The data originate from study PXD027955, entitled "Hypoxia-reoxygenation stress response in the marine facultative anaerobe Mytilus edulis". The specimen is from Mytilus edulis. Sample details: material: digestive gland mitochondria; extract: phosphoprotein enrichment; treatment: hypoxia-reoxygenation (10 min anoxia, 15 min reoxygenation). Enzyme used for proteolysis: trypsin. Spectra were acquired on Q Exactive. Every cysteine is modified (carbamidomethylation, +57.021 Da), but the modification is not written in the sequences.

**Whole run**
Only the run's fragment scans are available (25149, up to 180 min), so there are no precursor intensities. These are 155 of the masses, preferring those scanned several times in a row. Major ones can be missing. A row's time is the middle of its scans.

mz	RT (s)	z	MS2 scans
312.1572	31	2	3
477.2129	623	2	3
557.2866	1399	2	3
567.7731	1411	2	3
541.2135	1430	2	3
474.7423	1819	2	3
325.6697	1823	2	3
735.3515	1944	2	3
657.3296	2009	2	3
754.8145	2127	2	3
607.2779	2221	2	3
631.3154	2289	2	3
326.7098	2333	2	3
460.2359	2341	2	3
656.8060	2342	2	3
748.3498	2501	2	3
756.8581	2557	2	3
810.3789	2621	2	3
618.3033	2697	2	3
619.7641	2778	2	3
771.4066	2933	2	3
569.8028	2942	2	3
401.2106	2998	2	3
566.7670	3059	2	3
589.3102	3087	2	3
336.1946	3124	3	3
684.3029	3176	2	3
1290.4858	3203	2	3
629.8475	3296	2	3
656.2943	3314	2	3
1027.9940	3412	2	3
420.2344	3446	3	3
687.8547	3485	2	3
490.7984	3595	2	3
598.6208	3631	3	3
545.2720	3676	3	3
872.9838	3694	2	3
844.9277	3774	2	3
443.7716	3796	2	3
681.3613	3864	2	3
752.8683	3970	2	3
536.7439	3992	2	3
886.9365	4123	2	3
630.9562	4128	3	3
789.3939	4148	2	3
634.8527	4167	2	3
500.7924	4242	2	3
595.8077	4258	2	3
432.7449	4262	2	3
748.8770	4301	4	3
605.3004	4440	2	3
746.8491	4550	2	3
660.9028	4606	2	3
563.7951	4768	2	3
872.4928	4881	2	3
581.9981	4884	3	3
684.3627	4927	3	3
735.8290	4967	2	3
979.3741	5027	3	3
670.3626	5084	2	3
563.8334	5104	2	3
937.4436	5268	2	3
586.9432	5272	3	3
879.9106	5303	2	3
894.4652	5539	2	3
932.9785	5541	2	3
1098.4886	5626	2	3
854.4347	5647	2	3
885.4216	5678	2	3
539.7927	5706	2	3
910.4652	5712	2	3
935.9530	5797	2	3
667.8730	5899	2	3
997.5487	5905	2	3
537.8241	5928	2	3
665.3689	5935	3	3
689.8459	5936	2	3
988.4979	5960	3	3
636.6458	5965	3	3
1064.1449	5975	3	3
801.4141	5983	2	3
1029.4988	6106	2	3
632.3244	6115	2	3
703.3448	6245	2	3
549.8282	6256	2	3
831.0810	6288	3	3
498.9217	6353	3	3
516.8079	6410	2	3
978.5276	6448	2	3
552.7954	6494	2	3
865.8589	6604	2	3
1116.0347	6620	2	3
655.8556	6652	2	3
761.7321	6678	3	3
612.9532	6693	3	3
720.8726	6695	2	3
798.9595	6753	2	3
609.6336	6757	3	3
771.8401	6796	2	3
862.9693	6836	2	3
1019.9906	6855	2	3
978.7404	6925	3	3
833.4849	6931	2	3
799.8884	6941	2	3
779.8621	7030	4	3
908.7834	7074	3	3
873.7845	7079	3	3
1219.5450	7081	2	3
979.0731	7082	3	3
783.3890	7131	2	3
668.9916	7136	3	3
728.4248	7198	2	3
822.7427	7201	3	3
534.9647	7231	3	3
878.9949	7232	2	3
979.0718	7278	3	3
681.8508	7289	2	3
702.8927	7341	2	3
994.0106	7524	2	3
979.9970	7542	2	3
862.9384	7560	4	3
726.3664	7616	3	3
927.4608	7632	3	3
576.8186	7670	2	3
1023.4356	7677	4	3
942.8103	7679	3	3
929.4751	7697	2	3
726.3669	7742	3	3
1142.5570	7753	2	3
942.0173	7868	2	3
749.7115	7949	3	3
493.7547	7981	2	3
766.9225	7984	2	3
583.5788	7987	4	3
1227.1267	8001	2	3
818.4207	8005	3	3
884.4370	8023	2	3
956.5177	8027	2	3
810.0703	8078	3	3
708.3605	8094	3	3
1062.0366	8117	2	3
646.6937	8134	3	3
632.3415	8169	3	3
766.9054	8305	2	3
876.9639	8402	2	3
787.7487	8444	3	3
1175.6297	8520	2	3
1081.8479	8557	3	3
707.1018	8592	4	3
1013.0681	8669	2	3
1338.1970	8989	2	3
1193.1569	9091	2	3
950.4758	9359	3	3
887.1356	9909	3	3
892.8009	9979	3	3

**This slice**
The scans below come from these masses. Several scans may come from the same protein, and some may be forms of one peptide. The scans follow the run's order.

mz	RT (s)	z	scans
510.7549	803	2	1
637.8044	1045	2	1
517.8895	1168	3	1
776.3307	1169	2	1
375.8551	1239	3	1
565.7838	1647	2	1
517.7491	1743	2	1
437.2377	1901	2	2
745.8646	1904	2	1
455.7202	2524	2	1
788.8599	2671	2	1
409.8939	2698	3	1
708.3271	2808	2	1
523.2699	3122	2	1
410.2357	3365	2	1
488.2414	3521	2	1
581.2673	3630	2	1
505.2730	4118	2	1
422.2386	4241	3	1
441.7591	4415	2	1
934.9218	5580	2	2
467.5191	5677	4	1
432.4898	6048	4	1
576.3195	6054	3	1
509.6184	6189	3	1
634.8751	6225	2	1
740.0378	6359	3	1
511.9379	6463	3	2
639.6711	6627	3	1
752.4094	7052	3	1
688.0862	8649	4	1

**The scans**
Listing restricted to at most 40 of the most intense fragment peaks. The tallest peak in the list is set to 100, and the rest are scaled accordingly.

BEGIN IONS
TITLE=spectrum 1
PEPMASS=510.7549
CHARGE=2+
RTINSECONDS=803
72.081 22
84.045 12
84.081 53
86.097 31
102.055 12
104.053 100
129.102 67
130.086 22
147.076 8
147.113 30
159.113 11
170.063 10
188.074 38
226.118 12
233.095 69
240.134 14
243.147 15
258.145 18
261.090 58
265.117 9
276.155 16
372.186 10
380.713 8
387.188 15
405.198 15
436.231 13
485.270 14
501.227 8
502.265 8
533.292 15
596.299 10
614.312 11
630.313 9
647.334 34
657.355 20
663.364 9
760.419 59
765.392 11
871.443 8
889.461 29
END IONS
Peaks accounted for:
y1	147.113
y2	276.155
y3	405.198
y4	533.292
y5	647.334
y6	760.419
y6^2+	380.713
y7	889.461
b2	261.090
y1-H2O	129.102
y1-NH3	130.086
y2-H2O	258.145
y3-H2O	387.188
y5-NH3	630.313
y7-H2O	871.443
y7-H2O^2+	436.231
a2	233.095
internal NK	243.147
internal NKE	372.186
internal EINK	485.270
internal NKEE	501.227
Imm-E-H2O	84.045
Imm-K-NH3	84.081
Imm-L/I	86.097
Imm-E	102.055
Imm-M	104.053
Candidate peptides: {"MEINKEEK": 0.99}

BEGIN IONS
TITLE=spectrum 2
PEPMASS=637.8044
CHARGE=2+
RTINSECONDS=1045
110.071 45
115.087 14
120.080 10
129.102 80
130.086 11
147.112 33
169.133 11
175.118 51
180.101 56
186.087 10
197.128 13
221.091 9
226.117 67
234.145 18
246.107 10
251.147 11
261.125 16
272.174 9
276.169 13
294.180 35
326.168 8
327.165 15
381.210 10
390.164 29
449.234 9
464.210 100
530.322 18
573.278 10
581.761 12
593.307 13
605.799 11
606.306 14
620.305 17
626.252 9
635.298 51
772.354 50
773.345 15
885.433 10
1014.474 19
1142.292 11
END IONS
Peaks accounted for:
y1	147.112
y2	234.145
y5	449.234
y7	635.298
y8	772.354
y9	885.433
y10	1014.474
b2	261.125
b3	390.164
y1-H2O	129.102
y1-NH3	130.086
b2-CH4SO	197.128
b3-CH4SO	326.168
prec-CH4SO^2+	605.799
internal SAS	246.107
Imm-H	110.071
prec-CH4SO^2+ M+1	606.306
Candidate peptides: {"LM(ox)ELHGEGSASK": 0.99}

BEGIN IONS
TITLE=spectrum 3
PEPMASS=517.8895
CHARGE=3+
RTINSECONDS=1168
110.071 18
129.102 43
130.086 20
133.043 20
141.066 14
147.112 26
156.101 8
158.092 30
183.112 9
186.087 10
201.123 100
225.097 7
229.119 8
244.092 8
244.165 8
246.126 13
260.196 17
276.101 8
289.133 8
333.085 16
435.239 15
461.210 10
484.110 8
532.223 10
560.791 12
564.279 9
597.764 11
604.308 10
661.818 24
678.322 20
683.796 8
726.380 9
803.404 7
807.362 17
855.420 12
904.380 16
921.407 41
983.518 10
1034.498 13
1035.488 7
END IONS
Peaks accounted for:
y1	147.112
y3	435.239
y4	564.279
y5	678.322
y6	807.362
y7	921.407
y7^2+	461.210
y8	1034.498
y9^2+	597.764
y11^2+	683.796
b2	186.087
y1-H2O	129.102
y1-NH3	130.086
y7-NH3	904.380
b3-H2O	225.097
a2	158.092
internal AGD	244.092
internal GDC	333.085
Imm-C(cam)	133.043
Candidate peptides: {"NAGDCLNENECKK": 0.99}

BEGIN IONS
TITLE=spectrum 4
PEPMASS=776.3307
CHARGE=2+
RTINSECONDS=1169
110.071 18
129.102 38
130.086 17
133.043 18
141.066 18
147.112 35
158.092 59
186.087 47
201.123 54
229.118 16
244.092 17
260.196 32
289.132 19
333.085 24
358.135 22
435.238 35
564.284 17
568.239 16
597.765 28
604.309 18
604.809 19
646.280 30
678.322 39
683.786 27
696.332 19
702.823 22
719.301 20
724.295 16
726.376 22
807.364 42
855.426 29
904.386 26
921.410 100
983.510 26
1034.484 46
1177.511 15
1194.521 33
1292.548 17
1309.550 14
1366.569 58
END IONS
The same neutral mass as scan 3, in a different charge state and at about the same time. Recurring here: that scan's y3, y4, y5, y6, y7, y8, y9^2+ and y11^2+.
Peaks accounted for:
y1	147.112
y3	435.238
y4	564.284
y5	678.322
y6	807.364
y7	921.410
y8	1034.484
y9	1194.521
y9^2+	597.765
y10	1309.550
y11	1366.569
y11^2+	683.786
y12^2+	719.301
b2	186.087
b4	358.135
y1-H2O	129.102
y1-NH3	130.086
y7-NH3	904.386
a2	158.092
internal NE	244.092
internal CK	289.132
internal GDC	333.085
Imm-C(cam)	133.043
Candidate peptides: {"NAGDCLNENECKK": 0.99}

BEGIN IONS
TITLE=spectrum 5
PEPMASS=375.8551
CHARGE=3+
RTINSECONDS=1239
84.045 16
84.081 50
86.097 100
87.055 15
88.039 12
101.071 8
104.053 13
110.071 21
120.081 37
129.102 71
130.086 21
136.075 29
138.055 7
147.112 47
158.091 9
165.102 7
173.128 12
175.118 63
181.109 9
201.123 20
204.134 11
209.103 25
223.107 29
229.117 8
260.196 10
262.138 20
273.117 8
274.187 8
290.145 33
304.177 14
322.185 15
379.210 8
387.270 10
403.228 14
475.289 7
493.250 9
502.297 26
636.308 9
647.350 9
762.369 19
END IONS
Peaks accounted for:
y1	175.118
y2	290.145
y3	403.228
b2	209.103
b3	322.185
b4	379.210
b5	493.250
y1-NH3	158.091
y2-NH3	273.117
b3-H2O	304.177
a2	181.109
Imm-L/I	86.097
Imm-N	87.055
Imm-D	88.039
Imm-H	110.071
Candidate peptides: {"HALGNNDIDR with an M+1 precursor": 0.90, "LSYDETNKR": 0.05}

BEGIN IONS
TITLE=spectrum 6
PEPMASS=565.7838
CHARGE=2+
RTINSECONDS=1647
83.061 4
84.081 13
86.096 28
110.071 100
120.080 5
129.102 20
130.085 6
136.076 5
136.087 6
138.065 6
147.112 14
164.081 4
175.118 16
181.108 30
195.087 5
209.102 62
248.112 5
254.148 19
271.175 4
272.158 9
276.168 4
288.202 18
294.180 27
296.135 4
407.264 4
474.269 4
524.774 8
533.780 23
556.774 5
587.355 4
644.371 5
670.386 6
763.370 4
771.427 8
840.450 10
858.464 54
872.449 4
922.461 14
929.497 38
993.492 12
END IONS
Peaks accounted for:
y1	175.118
y2	288.202
y4	474.269
y5	587.355
y5^2+	294.180
y8	922.461
y9	993.492
b2	209.102
b3	296.135
y2-NH3	271.175
y6-CH4SO	670.386
y8-CH4SO	858.464
y9-CH4SO	929.497
a2	181.108
prec-CH4SO^2+	533.780
prec-H2O^2+	556.774
Imm-L/I	86.096
Imm-H	110.071
Candidate peptides: {"HASTM(ox)LGELR": 0.99}

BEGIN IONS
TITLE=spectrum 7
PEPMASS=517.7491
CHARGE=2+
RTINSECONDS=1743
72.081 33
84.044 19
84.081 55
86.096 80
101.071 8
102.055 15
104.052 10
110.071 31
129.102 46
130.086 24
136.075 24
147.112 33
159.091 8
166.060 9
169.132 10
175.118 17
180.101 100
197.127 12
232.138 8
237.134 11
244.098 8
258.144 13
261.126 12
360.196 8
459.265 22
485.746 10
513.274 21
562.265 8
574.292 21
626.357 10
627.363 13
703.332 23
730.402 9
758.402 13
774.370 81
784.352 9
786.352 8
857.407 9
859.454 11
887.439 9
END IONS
Peaks accounted for:
y1	175.118
y2	232.138
y3	360.196
y4	459.265
y5	574.292
y6	703.332
y7	774.370
b2	261.126
y8-CH4SO	857.407
b2-CH4SO	197.127
prec-CH4SO^2+	485.746
Imm-V	72.081
Imm-E-H2O	84.044
Imm-L/I	86.096
Imm-Q	101.071
Imm-E	102.055
Imm-M	104.052
Candidate peptides: {"LM(ox)AEDVQGR": 0.99}

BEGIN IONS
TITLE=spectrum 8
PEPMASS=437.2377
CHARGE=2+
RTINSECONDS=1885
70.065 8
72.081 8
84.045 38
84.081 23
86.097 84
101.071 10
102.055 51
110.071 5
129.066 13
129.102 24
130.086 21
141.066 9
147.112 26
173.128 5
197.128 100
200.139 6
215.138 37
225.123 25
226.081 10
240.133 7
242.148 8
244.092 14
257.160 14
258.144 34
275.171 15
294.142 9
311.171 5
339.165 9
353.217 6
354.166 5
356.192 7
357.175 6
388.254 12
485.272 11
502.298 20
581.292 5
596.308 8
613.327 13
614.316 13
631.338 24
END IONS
Peaks accounted for:
y1	147.112
y2	275.171
y3	388.254
y4	502.298
y5	631.338
y1-H2O	129.102
y1-NH3	130.086
y2-H2O	257.160
y2-NH3	258.144
y4-NH3	485.272
y5-H2O	613.327
y5-NH3	614.316
b2-H2O	225.123
b3-H2O	354.166
b5-H2O	581.292
a1	102.055
a2	215.138
internal EN-H2O	226.081
internal LQ	242.148
internal EN	244.092
internal LEN-H2O	339.165
internal NLQ	356.192
internal LEN	357.175
Imm-E-H2O	84.045
Imm-K-NH3	84.081
Imm-L/I	86.097
Imm-Q	101.071
Candidate peptides: {"ELENLQK": 0.99}

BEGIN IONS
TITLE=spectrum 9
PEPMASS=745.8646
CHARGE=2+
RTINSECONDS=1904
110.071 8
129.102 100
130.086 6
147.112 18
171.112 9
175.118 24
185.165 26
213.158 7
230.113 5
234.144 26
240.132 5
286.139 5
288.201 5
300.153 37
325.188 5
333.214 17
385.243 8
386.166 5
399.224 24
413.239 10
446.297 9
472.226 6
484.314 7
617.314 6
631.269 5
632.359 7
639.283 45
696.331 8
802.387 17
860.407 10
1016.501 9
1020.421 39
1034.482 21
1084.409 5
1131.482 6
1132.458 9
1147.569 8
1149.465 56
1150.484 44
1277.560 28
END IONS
Peaks accounted for:
y1	175.118
y4	617.314
y6	860.407
y7	1020.421
y8	1149.465
y9	1277.560
y9^2+	639.283
b2	213.158
y3-NH3	472.226
a2	185.165
Candidate peptides: {"VIKECNEQWQR with an M+1 precursor": 0.99}

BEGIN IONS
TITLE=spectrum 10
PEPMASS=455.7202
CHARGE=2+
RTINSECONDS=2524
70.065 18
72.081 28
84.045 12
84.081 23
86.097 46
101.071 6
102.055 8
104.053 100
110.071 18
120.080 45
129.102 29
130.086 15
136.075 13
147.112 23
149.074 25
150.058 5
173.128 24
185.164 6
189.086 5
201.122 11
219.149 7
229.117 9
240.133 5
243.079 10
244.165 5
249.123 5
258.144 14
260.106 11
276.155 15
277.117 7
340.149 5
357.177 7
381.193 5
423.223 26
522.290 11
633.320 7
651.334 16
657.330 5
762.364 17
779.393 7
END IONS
Peaks accounted for:
y1	147.112
y2	276.155
y3	423.223
y4	522.290
y5	651.334
y6	779.393
b2	260.106
y1-H2O	129.102
y1-NH3	130.086
y2-H2O	258.144
y5-H2O	633.320
y6-NH3	762.364
y6-H2O^2+	381.193
b2-NH3	243.079
internal EV-CO	201.122
internal EV	229.117
internal FE-CO	249.123
internal FE	277.117
internal QEV	357.177
Imm-V	72.081
Imm-E-H2O	84.045
Imm-K-NH3	84.081
Imm-Q	101.071
Imm-E	102.055
Imm-M	104.053
Imm-F	120.080
Candidate peptides: {"MQEVFEK": 0.99}

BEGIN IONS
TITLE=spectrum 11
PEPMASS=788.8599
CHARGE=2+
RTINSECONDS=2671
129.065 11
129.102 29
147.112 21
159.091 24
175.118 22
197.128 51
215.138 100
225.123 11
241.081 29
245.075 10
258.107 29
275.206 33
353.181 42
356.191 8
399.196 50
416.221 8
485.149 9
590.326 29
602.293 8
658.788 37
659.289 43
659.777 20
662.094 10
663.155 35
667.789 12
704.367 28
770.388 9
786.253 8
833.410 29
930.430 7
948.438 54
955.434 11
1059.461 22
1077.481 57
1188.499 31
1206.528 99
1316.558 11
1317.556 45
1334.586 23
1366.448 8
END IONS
Peaks accounted for:
y1	147.112
y2	275.206
y4	590.326
y5	704.367
y6	833.410
y7	948.438
y8	1077.481
y9	1206.528
y10	1334.586
y10^2+	667.789
y1-H2O	129.102
y7-H2O	930.430
y8-H2O	1059.461
y9-H2O	1188.499
y10-H2O	1316.558
y10-NH3	1317.556
y10-H2O^2+	658.788
b2-H2O	225.123
b3-H2O	353.181
a2	215.138
internal ED	245.075
internal QE	258.107
Imm-W	159.091
y10-H2O^2+ M+1	659.289
Candidate peptides: {"EIQEEDENWEKK": 0.99}

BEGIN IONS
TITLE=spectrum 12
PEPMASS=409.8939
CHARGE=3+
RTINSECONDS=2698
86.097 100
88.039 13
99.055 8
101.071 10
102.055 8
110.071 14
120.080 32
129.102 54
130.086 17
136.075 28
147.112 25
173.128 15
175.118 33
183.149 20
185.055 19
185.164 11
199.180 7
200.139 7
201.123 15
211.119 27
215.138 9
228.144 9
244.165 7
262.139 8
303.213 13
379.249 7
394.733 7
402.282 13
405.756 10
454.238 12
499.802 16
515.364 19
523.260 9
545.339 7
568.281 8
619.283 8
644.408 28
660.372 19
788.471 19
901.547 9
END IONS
Peaks accounted for:
y1	175.118
y2	303.213
y4	545.339
y5	660.372
y6^2+	394.733
y7	901.547
y8^2+	499.802
y3-NH3^2+	200.139
a1	88.039
Imm-L/I	86.097
Imm-E	102.055
Candidate peptides: {"DNPLKDELKR": 0.99}

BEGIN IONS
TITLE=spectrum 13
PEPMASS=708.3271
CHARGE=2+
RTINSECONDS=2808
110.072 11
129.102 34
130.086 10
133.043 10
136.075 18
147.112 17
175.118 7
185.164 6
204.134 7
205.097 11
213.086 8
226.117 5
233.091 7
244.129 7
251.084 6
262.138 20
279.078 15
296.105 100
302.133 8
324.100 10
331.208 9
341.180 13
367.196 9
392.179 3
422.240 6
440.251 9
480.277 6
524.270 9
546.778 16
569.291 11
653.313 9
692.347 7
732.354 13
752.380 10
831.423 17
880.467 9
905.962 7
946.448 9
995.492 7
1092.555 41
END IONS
Peaks accounted for:
y1	147.112
y2	262.138
y4	524.270
y5	653.313
y6	752.380
y7	880.467
y8	995.492
y9	1092.555
y9^2+	546.778
b2	324.100
y1-H2O	129.102
y1-NH3	130.086
y2-H2O	244.129
a1	133.043
a2	296.105
internal PD	213.086
internal PDK	341.180
internal VEY	392.179
internal PDKV	440.251
internal PDKVE	569.291
internal PDKVEY	732.354
Imm-Y	136.075
Candidate peptides: {"CYPDKVEYVDK": 0.99}

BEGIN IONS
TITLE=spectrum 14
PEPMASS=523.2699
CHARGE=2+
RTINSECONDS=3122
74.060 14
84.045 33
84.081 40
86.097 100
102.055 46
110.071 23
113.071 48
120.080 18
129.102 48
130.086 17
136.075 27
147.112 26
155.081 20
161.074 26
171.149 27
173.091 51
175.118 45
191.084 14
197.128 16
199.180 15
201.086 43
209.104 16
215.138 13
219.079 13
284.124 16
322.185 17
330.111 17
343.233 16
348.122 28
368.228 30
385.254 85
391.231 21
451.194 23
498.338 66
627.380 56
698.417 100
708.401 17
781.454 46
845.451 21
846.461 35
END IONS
Peaks accounted for:
y1	175.118
y3	385.254
y4	498.338
y5	627.380
y6	698.417
y7	845.451
b2	201.086
b3	348.122
y3-NH3	368.228
y7-CH4SO	781.454
b3-CH4SO	284.124
b3-H2O	330.111
a2	173.091
internal M(ox)A-CO	191.084
internal M(ox)A	219.079
Imm-E-H2O	84.045
Imm-L/I	86.097
Imm-E	102.055
Candidate peptides: {"AEM(ox)AEIPLR": 0.99}

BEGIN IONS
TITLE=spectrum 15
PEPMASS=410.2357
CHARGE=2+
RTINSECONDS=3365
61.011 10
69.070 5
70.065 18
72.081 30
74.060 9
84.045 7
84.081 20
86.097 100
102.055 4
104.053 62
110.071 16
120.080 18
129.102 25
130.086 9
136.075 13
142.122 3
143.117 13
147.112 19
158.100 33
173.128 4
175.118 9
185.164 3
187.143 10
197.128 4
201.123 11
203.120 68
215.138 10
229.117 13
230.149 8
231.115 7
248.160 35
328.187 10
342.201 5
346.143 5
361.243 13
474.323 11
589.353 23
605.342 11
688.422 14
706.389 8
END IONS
Peaks accounted for:
y1	147.112
y2	248.160
y3	361.243
y4	474.323
y5	589.353
y6	688.422
b2	231.115
b3	346.143
y1-H2O	129.102
y1-NH3	130.086
y2-H2O	230.149
a2	203.120
internal IT-CO	187.143
internal IT-H2O	197.128
internal DI-CO	201.123
internal IT	215.138
internal DI	229.117
internal VDI	328.187
internal DII	342.201
Imm-V	72.081
Imm-T	74.060
Imm-K-NH3	84.081
Imm-L/I	86.097
Imm-M	104.053
Candidate peptides: {"MVDIITK": 0.99}

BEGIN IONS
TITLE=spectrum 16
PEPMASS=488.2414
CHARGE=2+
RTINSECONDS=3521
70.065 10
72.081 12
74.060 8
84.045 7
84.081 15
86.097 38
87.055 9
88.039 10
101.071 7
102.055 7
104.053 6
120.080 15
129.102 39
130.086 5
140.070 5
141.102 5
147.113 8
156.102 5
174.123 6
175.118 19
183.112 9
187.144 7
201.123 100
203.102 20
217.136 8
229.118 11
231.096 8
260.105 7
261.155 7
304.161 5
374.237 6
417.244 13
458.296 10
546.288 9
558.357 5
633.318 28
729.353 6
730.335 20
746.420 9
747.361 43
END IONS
Peaks accounted for:
y1	175.118
y2	304.161
y3	417.244
y4	546.288
y5	633.318
y6	747.361
b2	229.118
y6-H2O	729.353
y6-NH3	730.335
a1	88.039
a2	201.123
Imm-E-H2O	84.045
Imm-L/I	86.097
Imm-N	87.055
Imm-E	102.055
Candidate peptides: {"DLNSELER": 0.99}

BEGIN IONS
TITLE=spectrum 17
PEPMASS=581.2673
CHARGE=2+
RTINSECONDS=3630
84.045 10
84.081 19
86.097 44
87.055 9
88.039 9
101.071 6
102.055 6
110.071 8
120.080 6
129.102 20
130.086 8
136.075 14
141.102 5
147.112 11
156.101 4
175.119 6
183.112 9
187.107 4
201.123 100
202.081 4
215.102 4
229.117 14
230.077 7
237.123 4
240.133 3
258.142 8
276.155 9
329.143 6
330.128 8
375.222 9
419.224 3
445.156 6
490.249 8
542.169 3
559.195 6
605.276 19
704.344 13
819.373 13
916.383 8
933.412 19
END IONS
Peaks accounted for:
y1	147.112
y2	276.155
y3	375.222
y4	490.249
y5	605.276
y6	704.344
y7	819.373
y8	933.412
b2	229.117
y1-H2O	129.102
y1-NH3	130.086
y2-H2O	258.142
y8-NH3	916.383
a1	88.039
a2	201.123
internal DV-CO	187.107
internal ND-CO	202.081
internal DV	215.102
internal ND	230.077
internal NDV	329.143
internal DVD	330.128
internal DVDD	445.156
Imm-E-H2O	84.045
Imm-K-NH3	84.081
Imm-L/I	86.097
Imm-N	87.055
Imm-E	102.055
Candidate peptides: {"DLNDVDDVEK": 0.99}

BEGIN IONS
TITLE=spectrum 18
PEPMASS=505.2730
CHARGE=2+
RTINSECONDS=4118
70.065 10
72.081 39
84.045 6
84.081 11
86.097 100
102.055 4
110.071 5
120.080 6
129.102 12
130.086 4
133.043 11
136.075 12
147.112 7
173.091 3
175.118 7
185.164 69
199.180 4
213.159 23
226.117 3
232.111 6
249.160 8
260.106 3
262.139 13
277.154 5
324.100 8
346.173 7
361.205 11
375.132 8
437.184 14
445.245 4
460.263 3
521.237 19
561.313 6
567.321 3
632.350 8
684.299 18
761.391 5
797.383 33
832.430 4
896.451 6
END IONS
Peaks accounted for:
y1	147.112
y2	262.139
y3	361.205
y4	521.237
y5	684.299
y6	797.383
y7	896.451
b2	213.159
y1-H2O	129.102
y1-NH3	130.086
a2	185.164
internal CV-CO	232.111
internal LY-CO	249.160
internal CV	260.106
internal LY	277.154
internal YC	324.100
internal CVD	375.132
internal LYC	437.184
Imm-V	72.081
Imm-K-NH3	84.081
Imm-L/I	86.097
Imm-C(cam)	133.043
Imm-Y	136.075
Candidate peptides: {"LVLYCVDK": 0.99}

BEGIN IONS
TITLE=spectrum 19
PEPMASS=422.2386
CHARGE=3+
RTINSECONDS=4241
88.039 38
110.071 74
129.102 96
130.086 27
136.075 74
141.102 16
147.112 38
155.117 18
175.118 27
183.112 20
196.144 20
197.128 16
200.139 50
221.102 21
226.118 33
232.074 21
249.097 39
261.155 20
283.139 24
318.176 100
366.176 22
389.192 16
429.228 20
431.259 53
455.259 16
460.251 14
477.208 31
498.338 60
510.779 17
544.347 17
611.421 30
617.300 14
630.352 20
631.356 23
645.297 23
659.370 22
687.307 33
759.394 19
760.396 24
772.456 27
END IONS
Peaks accounted for:
y1	147.112
y2	261.155
y3	318.176
y4	431.259
y5	544.347
y6	659.370
y7	772.456
y8^2+	455.259
y1-H2O	129.102
y1-NH3	130.086
y9-NH3^2+	510.779
a2	200.139
internal HLD	366.176
Imm-D	88.039
Imm-H	110.071
Candidate peptides: {"NLQHLDLLGNK": 0.99}

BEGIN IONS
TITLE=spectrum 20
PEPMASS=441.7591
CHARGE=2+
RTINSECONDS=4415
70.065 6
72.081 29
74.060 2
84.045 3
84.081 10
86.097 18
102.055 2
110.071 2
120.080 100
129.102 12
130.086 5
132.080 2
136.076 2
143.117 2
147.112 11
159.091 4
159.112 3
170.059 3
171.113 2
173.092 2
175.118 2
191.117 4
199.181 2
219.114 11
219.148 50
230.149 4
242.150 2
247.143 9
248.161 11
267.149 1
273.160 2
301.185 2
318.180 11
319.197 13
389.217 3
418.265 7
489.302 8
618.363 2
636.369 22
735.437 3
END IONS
Peaks accounted for:
y1	147.112
y2	248.161
y3	319.197
y4	418.265
y5	489.302
y6	636.369
y7	735.437
b2	247.143
y1-H2O	129.102
y1-NH3	130.086
y2-H2O	230.149
y3-H2O	301.185
y6-H2O	618.363
a2	219.148
internal AV-CO	143.117
internal AV	171.113
internal AT	173.092
internal FA-CO	191.117
internal FA	219.114
internal AVA	242.150
internal VFA	318.180
internal FAVA	389.217
Imm-V	72.081
Imm-T	74.060
Imm-K-NH3	84.081
Imm-F	120.080
Candidate peptides: {"FVFAVATK": 0.99}

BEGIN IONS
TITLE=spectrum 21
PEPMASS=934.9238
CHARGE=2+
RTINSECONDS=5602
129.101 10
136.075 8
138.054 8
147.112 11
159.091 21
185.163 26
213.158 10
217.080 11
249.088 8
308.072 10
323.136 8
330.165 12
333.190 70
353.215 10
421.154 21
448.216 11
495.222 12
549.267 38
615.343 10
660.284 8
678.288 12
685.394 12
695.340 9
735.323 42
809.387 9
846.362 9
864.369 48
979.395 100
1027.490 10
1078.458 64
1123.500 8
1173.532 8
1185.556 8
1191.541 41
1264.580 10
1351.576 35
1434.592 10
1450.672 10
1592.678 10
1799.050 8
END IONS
Peaks accounted for:
y1	147.112
y2	333.190
y3	448.216
y4	549.267
y6	735.323
y7	864.369
y8	979.395
y9	1078.458
y11	1351.576
b2	213.158
b6	678.288
b11	1191.541
y1-H2O	129.101
y7-H2O	846.362
y14-CH4SO	1592.678
b4-H2O	353.215
b6-H2O	660.284
b11-H2O	1173.532
a2	185.163
internal TD	217.080
internal TM(ox)	249.088
internal M(ox)C	308.072
internal M(ox)CL	421.154
Imm-W	159.091
Candidate peptides: {"VLGTM(ox)CLVDEGETDWK": 0.99}

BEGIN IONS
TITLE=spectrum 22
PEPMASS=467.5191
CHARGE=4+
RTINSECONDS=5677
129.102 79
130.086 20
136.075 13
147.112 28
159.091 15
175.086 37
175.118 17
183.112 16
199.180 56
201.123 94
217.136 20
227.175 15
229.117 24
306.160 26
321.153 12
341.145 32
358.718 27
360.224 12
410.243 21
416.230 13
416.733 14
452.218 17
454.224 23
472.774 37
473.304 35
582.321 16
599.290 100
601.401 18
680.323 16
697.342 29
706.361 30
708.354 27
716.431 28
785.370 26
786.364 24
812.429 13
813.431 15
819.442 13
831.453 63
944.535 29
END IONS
Peaks accounted for:
y1	147.112
y3	360.224
y4	473.304
y5	601.401
y6	716.431
y6^2+	358.718
y7	831.453
y7^2+	416.230
y8	944.535
y8^2+	472.774
b2	229.117
b6	697.342
y1-H2O	129.102
y1-NH3	130.086
b6-NH3	680.323
a2	201.123
internal LL-CO	199.180
internal LL	227.175
internal PEN	341.145
y7^2+ M+1	416.733
Candidate peptides: {"DLKPENLLLDDKLNVK": 0.99}

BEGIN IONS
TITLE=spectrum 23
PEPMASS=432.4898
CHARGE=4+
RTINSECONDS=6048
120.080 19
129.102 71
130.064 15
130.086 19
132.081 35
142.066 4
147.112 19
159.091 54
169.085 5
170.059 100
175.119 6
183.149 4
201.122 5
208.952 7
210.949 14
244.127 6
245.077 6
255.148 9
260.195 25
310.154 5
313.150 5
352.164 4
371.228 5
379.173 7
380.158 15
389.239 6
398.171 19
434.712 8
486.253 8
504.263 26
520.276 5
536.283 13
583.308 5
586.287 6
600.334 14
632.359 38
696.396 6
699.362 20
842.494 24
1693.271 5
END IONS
Peaks accounted for:
y1	147.112
y2	260.195
y3	389.239
y4	504.263
y5	632.359
y7	842.494
y9^2+	536.283
y10^2+	600.334
y1-H2O	129.102
y1-NH3	130.086
y3-H2O	371.228
y4-H2O	486.253
b7-NH3^2+	434.712
internal PLKDE	583.308
Imm-W	159.091
Candidate peptides: {"WLDLKDNPLKDELK": 0.99}

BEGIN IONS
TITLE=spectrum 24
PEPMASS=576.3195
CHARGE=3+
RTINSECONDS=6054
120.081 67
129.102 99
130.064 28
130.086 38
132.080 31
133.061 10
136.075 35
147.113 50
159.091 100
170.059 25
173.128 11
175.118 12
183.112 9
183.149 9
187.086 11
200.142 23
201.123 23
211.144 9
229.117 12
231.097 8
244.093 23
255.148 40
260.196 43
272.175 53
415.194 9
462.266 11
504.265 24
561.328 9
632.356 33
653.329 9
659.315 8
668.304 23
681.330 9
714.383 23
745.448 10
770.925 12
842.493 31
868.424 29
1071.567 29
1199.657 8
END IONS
The same neutral mass as scan 23, in a different charge state and at about the same time. The peaks in common include that scan's y1, y2, y4, y5 and y7.
Peaks accounted for:
y1	147.113
y2	260.196
y4	504.265
y5	632.356
y6	745.448
y7	842.493
y9	1071.567
y10	1199.657
y12^2+	714.383
y13^2+	770.925
b3	415.194
y1-H2O	129.102
y1-NH3	130.086
b7-NH3	868.424
a2	272.175
internal PL-CO	183.149
internal LD-CO	201.123
internal PL	211.144
internal LD	229.117
Imm-W	159.091
Candidate peptides: {"WLDLKDNPLKDELK": 0.99}

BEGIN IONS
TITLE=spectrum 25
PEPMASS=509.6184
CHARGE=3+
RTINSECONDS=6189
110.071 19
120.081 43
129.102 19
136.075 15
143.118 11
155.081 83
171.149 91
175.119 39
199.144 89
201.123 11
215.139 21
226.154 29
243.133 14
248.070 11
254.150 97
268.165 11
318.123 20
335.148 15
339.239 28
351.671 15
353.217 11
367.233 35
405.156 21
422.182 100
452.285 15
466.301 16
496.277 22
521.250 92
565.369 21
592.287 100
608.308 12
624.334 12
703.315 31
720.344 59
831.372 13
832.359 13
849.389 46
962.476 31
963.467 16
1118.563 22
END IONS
Peaks accounted for:
y1	175.119
y2	335.148
y3	422.182
y4	521.250
y5	592.287
y6	720.344
y7	849.389
y8	962.476
y10	1118.563
y11^2+	608.308
b2	199.144
b5	466.301
b6	565.369
y2-NH3	318.123
y3-NH3	405.156
y6-NH3	703.315
y6-H2O^2+	351.671
y7-H2O	831.372
y7-NH3	832.359
a2	171.149
internal PG	155.081
internal LE-CO	215.139
internal LE	243.133
internal SC	248.070
internal PGV	254.150
internal LPG	268.165
internal VLPG	367.233
internal PGVLE	496.277
internal PGVLEQ	624.334
Candidate peptides: {"VVLPGVLEQAVSCR": 0.99}

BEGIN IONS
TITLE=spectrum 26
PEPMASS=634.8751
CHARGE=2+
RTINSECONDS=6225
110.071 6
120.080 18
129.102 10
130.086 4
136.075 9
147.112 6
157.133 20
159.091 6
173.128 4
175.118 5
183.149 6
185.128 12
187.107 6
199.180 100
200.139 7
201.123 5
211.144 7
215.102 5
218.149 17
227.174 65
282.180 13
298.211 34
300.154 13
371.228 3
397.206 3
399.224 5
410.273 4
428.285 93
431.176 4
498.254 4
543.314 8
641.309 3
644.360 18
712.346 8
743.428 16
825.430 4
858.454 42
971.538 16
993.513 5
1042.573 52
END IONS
Peaks accounted for:
y1	147.112
y2	218.149
y4	428.285
y5	543.314
y6	644.360
y7	743.428
y8	858.454
y9	971.538
y10	1042.573
b2	227.174
b3	298.211
y1-H2O	129.102
y1-NH3	130.086
y2-H2O	200.139
y2-NH3	201.123
y4-H2O	410.273
a2	199.180
internal IA-CO	157.133
internal PL-CO	183.149
internal IA	185.128
internal DV-CO	187.107
internal PL	211.144
internal DV	215.102
internal PLA	282.180
internal AID	300.154
internal DPLA	397.206
internal AIDV	399.224
internal DVTD	431.176
Candidate peptides: {"IIAIDVTDPLAK": 0.99}

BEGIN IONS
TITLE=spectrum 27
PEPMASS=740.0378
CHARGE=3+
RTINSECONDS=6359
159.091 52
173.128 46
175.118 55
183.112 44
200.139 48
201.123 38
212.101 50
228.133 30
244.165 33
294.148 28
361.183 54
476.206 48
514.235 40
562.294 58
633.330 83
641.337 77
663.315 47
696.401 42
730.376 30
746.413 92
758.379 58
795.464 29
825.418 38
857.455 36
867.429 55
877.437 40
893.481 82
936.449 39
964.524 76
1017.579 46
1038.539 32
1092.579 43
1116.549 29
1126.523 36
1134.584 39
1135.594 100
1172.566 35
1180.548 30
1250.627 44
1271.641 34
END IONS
Peaks accounted for:
y1	175.118
y5	562.294
y6	633.330
y7	746.413
y8	893.481
y9	964.524
y10	1092.579
b6	641.337
b8	867.429
b9^2+	514.235
b10	1126.523
b12^2+	663.315
b7-NH3^2+	361.183
internal VQ-CO	200.139
internal VQ	228.133
Candidate peptides: {"AGLRQDPECVQAFLASVSNR": 0.99}

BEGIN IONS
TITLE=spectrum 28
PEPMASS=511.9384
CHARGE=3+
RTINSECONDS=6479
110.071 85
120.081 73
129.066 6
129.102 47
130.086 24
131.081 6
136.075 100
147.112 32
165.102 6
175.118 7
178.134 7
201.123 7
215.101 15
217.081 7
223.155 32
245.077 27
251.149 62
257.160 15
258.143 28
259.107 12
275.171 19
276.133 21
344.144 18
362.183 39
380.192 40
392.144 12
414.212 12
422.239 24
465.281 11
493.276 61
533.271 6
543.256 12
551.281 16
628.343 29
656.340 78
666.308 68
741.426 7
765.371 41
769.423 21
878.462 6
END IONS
Peaks accounted for:
y1	147.112
y2	275.171
y3	422.239
y4	551.281
y5	666.308
y6	765.371
y7	878.462
b2	251.149
b3	380.192
b4	493.276
b5	656.340
b6	769.423
y1-H2O	129.102
y1-NH3	130.086
y2-H2O	257.160
y2-NH3	258.143
y4-H2O	533.271
b3-H2O	362.183
a2	223.155
a4	465.281
a5	628.343
a6	741.426
internal VD	215.101
internal DE-CO	217.081
internal DE	245.077
internal FQ	276.133
internal VDE	344.144
internal DEF	392.144
Imm-H	110.071
Imm-F	120.081
Imm-Y	136.075
Candidate peptides: {"HLELYLVDEFQK": 0.99}

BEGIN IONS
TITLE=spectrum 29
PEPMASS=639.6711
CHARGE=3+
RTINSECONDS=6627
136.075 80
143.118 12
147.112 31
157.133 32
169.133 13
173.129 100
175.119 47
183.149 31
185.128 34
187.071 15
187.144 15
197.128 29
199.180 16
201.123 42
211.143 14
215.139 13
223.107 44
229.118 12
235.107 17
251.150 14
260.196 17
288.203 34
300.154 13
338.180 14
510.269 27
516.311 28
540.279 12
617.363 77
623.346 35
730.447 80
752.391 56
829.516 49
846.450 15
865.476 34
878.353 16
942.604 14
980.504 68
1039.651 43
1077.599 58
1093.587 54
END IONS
Peaks accounted for:
y1	175.119
y2	288.203
y4	516.311
y5	617.363
y6	730.447
y7	829.516
y8	942.604
y9	1039.651
b8	878.353
Candidate peptides: {"AM(ox)EEVSNTPLVLTVELR": 0.99}

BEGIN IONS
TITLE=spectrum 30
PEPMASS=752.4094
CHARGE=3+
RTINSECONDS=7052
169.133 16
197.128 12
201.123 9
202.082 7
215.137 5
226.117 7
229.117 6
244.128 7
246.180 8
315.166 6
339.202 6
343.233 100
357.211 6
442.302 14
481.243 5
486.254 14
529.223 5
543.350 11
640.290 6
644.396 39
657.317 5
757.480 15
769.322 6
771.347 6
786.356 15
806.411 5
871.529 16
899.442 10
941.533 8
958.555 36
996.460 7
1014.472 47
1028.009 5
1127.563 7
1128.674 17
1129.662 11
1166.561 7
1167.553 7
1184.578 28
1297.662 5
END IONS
Peaks accounted for:
y2	246.180
y3	343.233
y4	442.302
y5	543.350
y6	644.396
y7	757.480
y8	871.529
y9	958.555
b2	244.128
b3	357.211
b4	486.254
b6	657.317
b7	786.356
b8	899.442
b9	1014.472
b10	1127.563
b11	1184.578
b12	1297.662
b15^2+	806.411
y9-NH3	941.533
b2-H2O	226.117
b3-H2O	339.202
b6-NH3	640.290
b9-H2O	996.460
b11-H2O	1166.561
b11-NH3	1167.553
internal VP-CO	169.133
internal VP	197.128
internal LS	201.123
internal SN	202.082
internal LT	215.137
internal LD	229.117
internal LSN	315.166
Candidate peptides: {"DKLEGNELDLGLSNLTTVPVK": 0.99}

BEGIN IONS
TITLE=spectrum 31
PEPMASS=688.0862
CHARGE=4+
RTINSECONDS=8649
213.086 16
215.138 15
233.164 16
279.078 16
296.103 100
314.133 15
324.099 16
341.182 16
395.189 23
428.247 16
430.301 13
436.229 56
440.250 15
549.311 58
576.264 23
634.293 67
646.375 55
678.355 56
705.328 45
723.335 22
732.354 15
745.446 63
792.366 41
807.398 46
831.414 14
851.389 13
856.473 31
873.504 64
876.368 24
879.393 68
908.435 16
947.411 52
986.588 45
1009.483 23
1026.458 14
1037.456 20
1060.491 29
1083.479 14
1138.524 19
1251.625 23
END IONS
Peaks accounted for:
y3	436.229
y4	549.311
y5	678.355
y6	807.398
y7	908.435
y8	1009.483
y9	1138.524
y10	1251.625
b2	324.099
y6-H2O^2+	395.189
b8-H2O	1037.456
b17-H2O^2+	1026.458
a2	296.103
internal PDK	341.182
internal PDKV	440.250
internal PDKVEY	732.354
Candidate peptides: {"CYPDKVEYVDKVLETTEEIFNR with an M+2 precursor": 0.90}

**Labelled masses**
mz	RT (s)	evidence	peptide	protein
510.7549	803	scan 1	MEINKEEK	Inorganic pyrophosphatase (A0A8S3TC42)
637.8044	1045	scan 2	LM(ox)ELHGEGSASK	Small ribosomal subunit protein eS1 (A0A8S3S1Z5)
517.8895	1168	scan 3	NAGDCLNENECKK	Leucine-rich repeat-containing protein 59 (A0A8S3SCM0)
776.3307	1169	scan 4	NAGDCLNENECKK	Leucine-rich repeat-containing protein 59 (A0A8S3SCM0)
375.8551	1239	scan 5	HALGNNDIDR with an M+1 precursor	ECI1_2 (A0A8S3V8X7)
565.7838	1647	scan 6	HASTM(ox)LGELR	Vacuolar protein sorting-associated protein 35 (A0A8S3QNE7)
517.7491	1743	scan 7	LM(ox)AEDVQGR	Small ribosomal subunit protein eS1 (A0A8S3S1Z5)
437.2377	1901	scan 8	ELENLQK	Leucine-rich repeat-containing protein 59 (A0A8S3SCM0)
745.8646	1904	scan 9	VIKECNEQWQR with an M+1 precursor	Inorganic pyrophosphatase (A0A8S3TC42)
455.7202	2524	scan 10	MQEVFEK	PAT complex subunit CCDC47 (A0A8S3QXI2)
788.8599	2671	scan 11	EIQEEDENWEKK	Vacuolar protein sorting-associated protein 35 (A0A8S3QNE7)
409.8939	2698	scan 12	DNPLKDELKR	Leucine-rich repeat-containing protein 59 (A0A8S3SCM0)
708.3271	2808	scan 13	CYPDKVEYVDK	Vacuolar protein sorting-associated protein 35 (A0A8S3QNE7)
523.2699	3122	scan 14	AEM(ox)AEIPLR	Vacuolar protein sorting-associated protein 35 (A0A8S3QNE7)
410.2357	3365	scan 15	MVDIITK	Small ribosomal subunit protein eS1 (A0A8S3S1Z5)
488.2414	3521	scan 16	DLNSELER	Leucine-rich repeat-containing protein 59 (A0A8S3SCM0)
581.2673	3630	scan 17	DLNDVDDVEK	Inorganic pyrophosphatase (A0A8S3TC42)
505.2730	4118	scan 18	LVLYCVDK	PAT complex subunit CCDC47 (A0A8S3QXI2)
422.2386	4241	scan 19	NLQHLDLLGNK	Leucine-rich repeat-containing protein 59 (A0A8S3SCM0)
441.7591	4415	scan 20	FVFAVATK	PAT complex subunit CCDC47 (A0A8S3QXI2)
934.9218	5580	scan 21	VLGTM(ox)CLVDEGETDWK	Inorganic pyrophosphatase (A0A8S3TC42)
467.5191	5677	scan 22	DLKPENLLLDDKLNVK	non-specific serine/threonine protein kinase (A0A8S3UD62)
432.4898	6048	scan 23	WLDLKDNPLKDELK	Leucine-rich repeat-containing protein 59 (A0A8S3SCM0)
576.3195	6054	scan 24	WLDLKDNPLKDELK	Leucine-rich repeat-containing protein 59 (A0A8S3SCM0)
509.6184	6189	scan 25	VVLPGVLEQAVSCR	Vacuolar protein sorting-associated protein 35 (A0A8S3QNE7)
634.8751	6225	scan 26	IIAIDVTDPLAK	Inorganic pyrophosphatase (A0A8S3TC42)
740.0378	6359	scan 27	AGLRQDPECVQAFLASVSNR	a variant or close relative of PI4KA (A0A8S3TXU0)
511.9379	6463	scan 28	HLELYLVDEFQK	Vacuolar protein sorting-associated protein 35 (A0A8S3QNE7)
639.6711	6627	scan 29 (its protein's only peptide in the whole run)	AM(ox)EEVSNTPLVLTVELR	Testis-expressed protein 2 (A0A8S3S7M4) (rests on one peptide)
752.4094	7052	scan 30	DKLEGNELDLGLSNLTTVPVK	Leucine-rich repeat-containing protein 59 (A0A8S3SCM0)
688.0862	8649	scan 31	CYPDKVEYVDKVLETTEEIFNR with an M+2 precursor	Vacuolar protein sorting-associated protein 35 (A0A8S3QNE7)

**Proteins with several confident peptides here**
- Scans 1, 9, 17, 21 and 26: 5 peptides of Inorganic pyrophosphatase (MEDL_43869, A0A8S3TC42). These scans cover residues 75-82, 157-194 and 236-246 of its 304 residues.
- Scans 2, 7 and 15: 3 peptides of Small ribosomal subunit protein eS1 (MEDL_26476, A0A8S3S1Z5). These scans cover residues 86-94, 168-174 and 228-239 of its 613 residues.
- Scans 3, 4, 8, 12, 16, 19, 23, 24 and 30: 7 peptides of Leucine-rich repeat-containing protein 59 (MEDL_29533, A0A8S3SCM0). These scans cover residues 8-28, 81-91, 107-134, 145-152 and 163-169 of its 291 residues.
- Scans 6, 11, 13, 14, 25, 28 and 31: 7 peptides of Vacuolar protein sorting-associated protein 35 (MEDL_10912, A0A8S3QNE7). These scans cover residues 47-56, 78-89, 245-258, 365-386, 549-560 and 578-586 of its 799 residues.
- Scans 10, 18 and 20: 3 peptides of PAT complex subunit CCDC47 (MEDL_14961, A0A8S3QXI2). These scans cover residues 117-124, 240-247 and 268-274 of its 335 residues.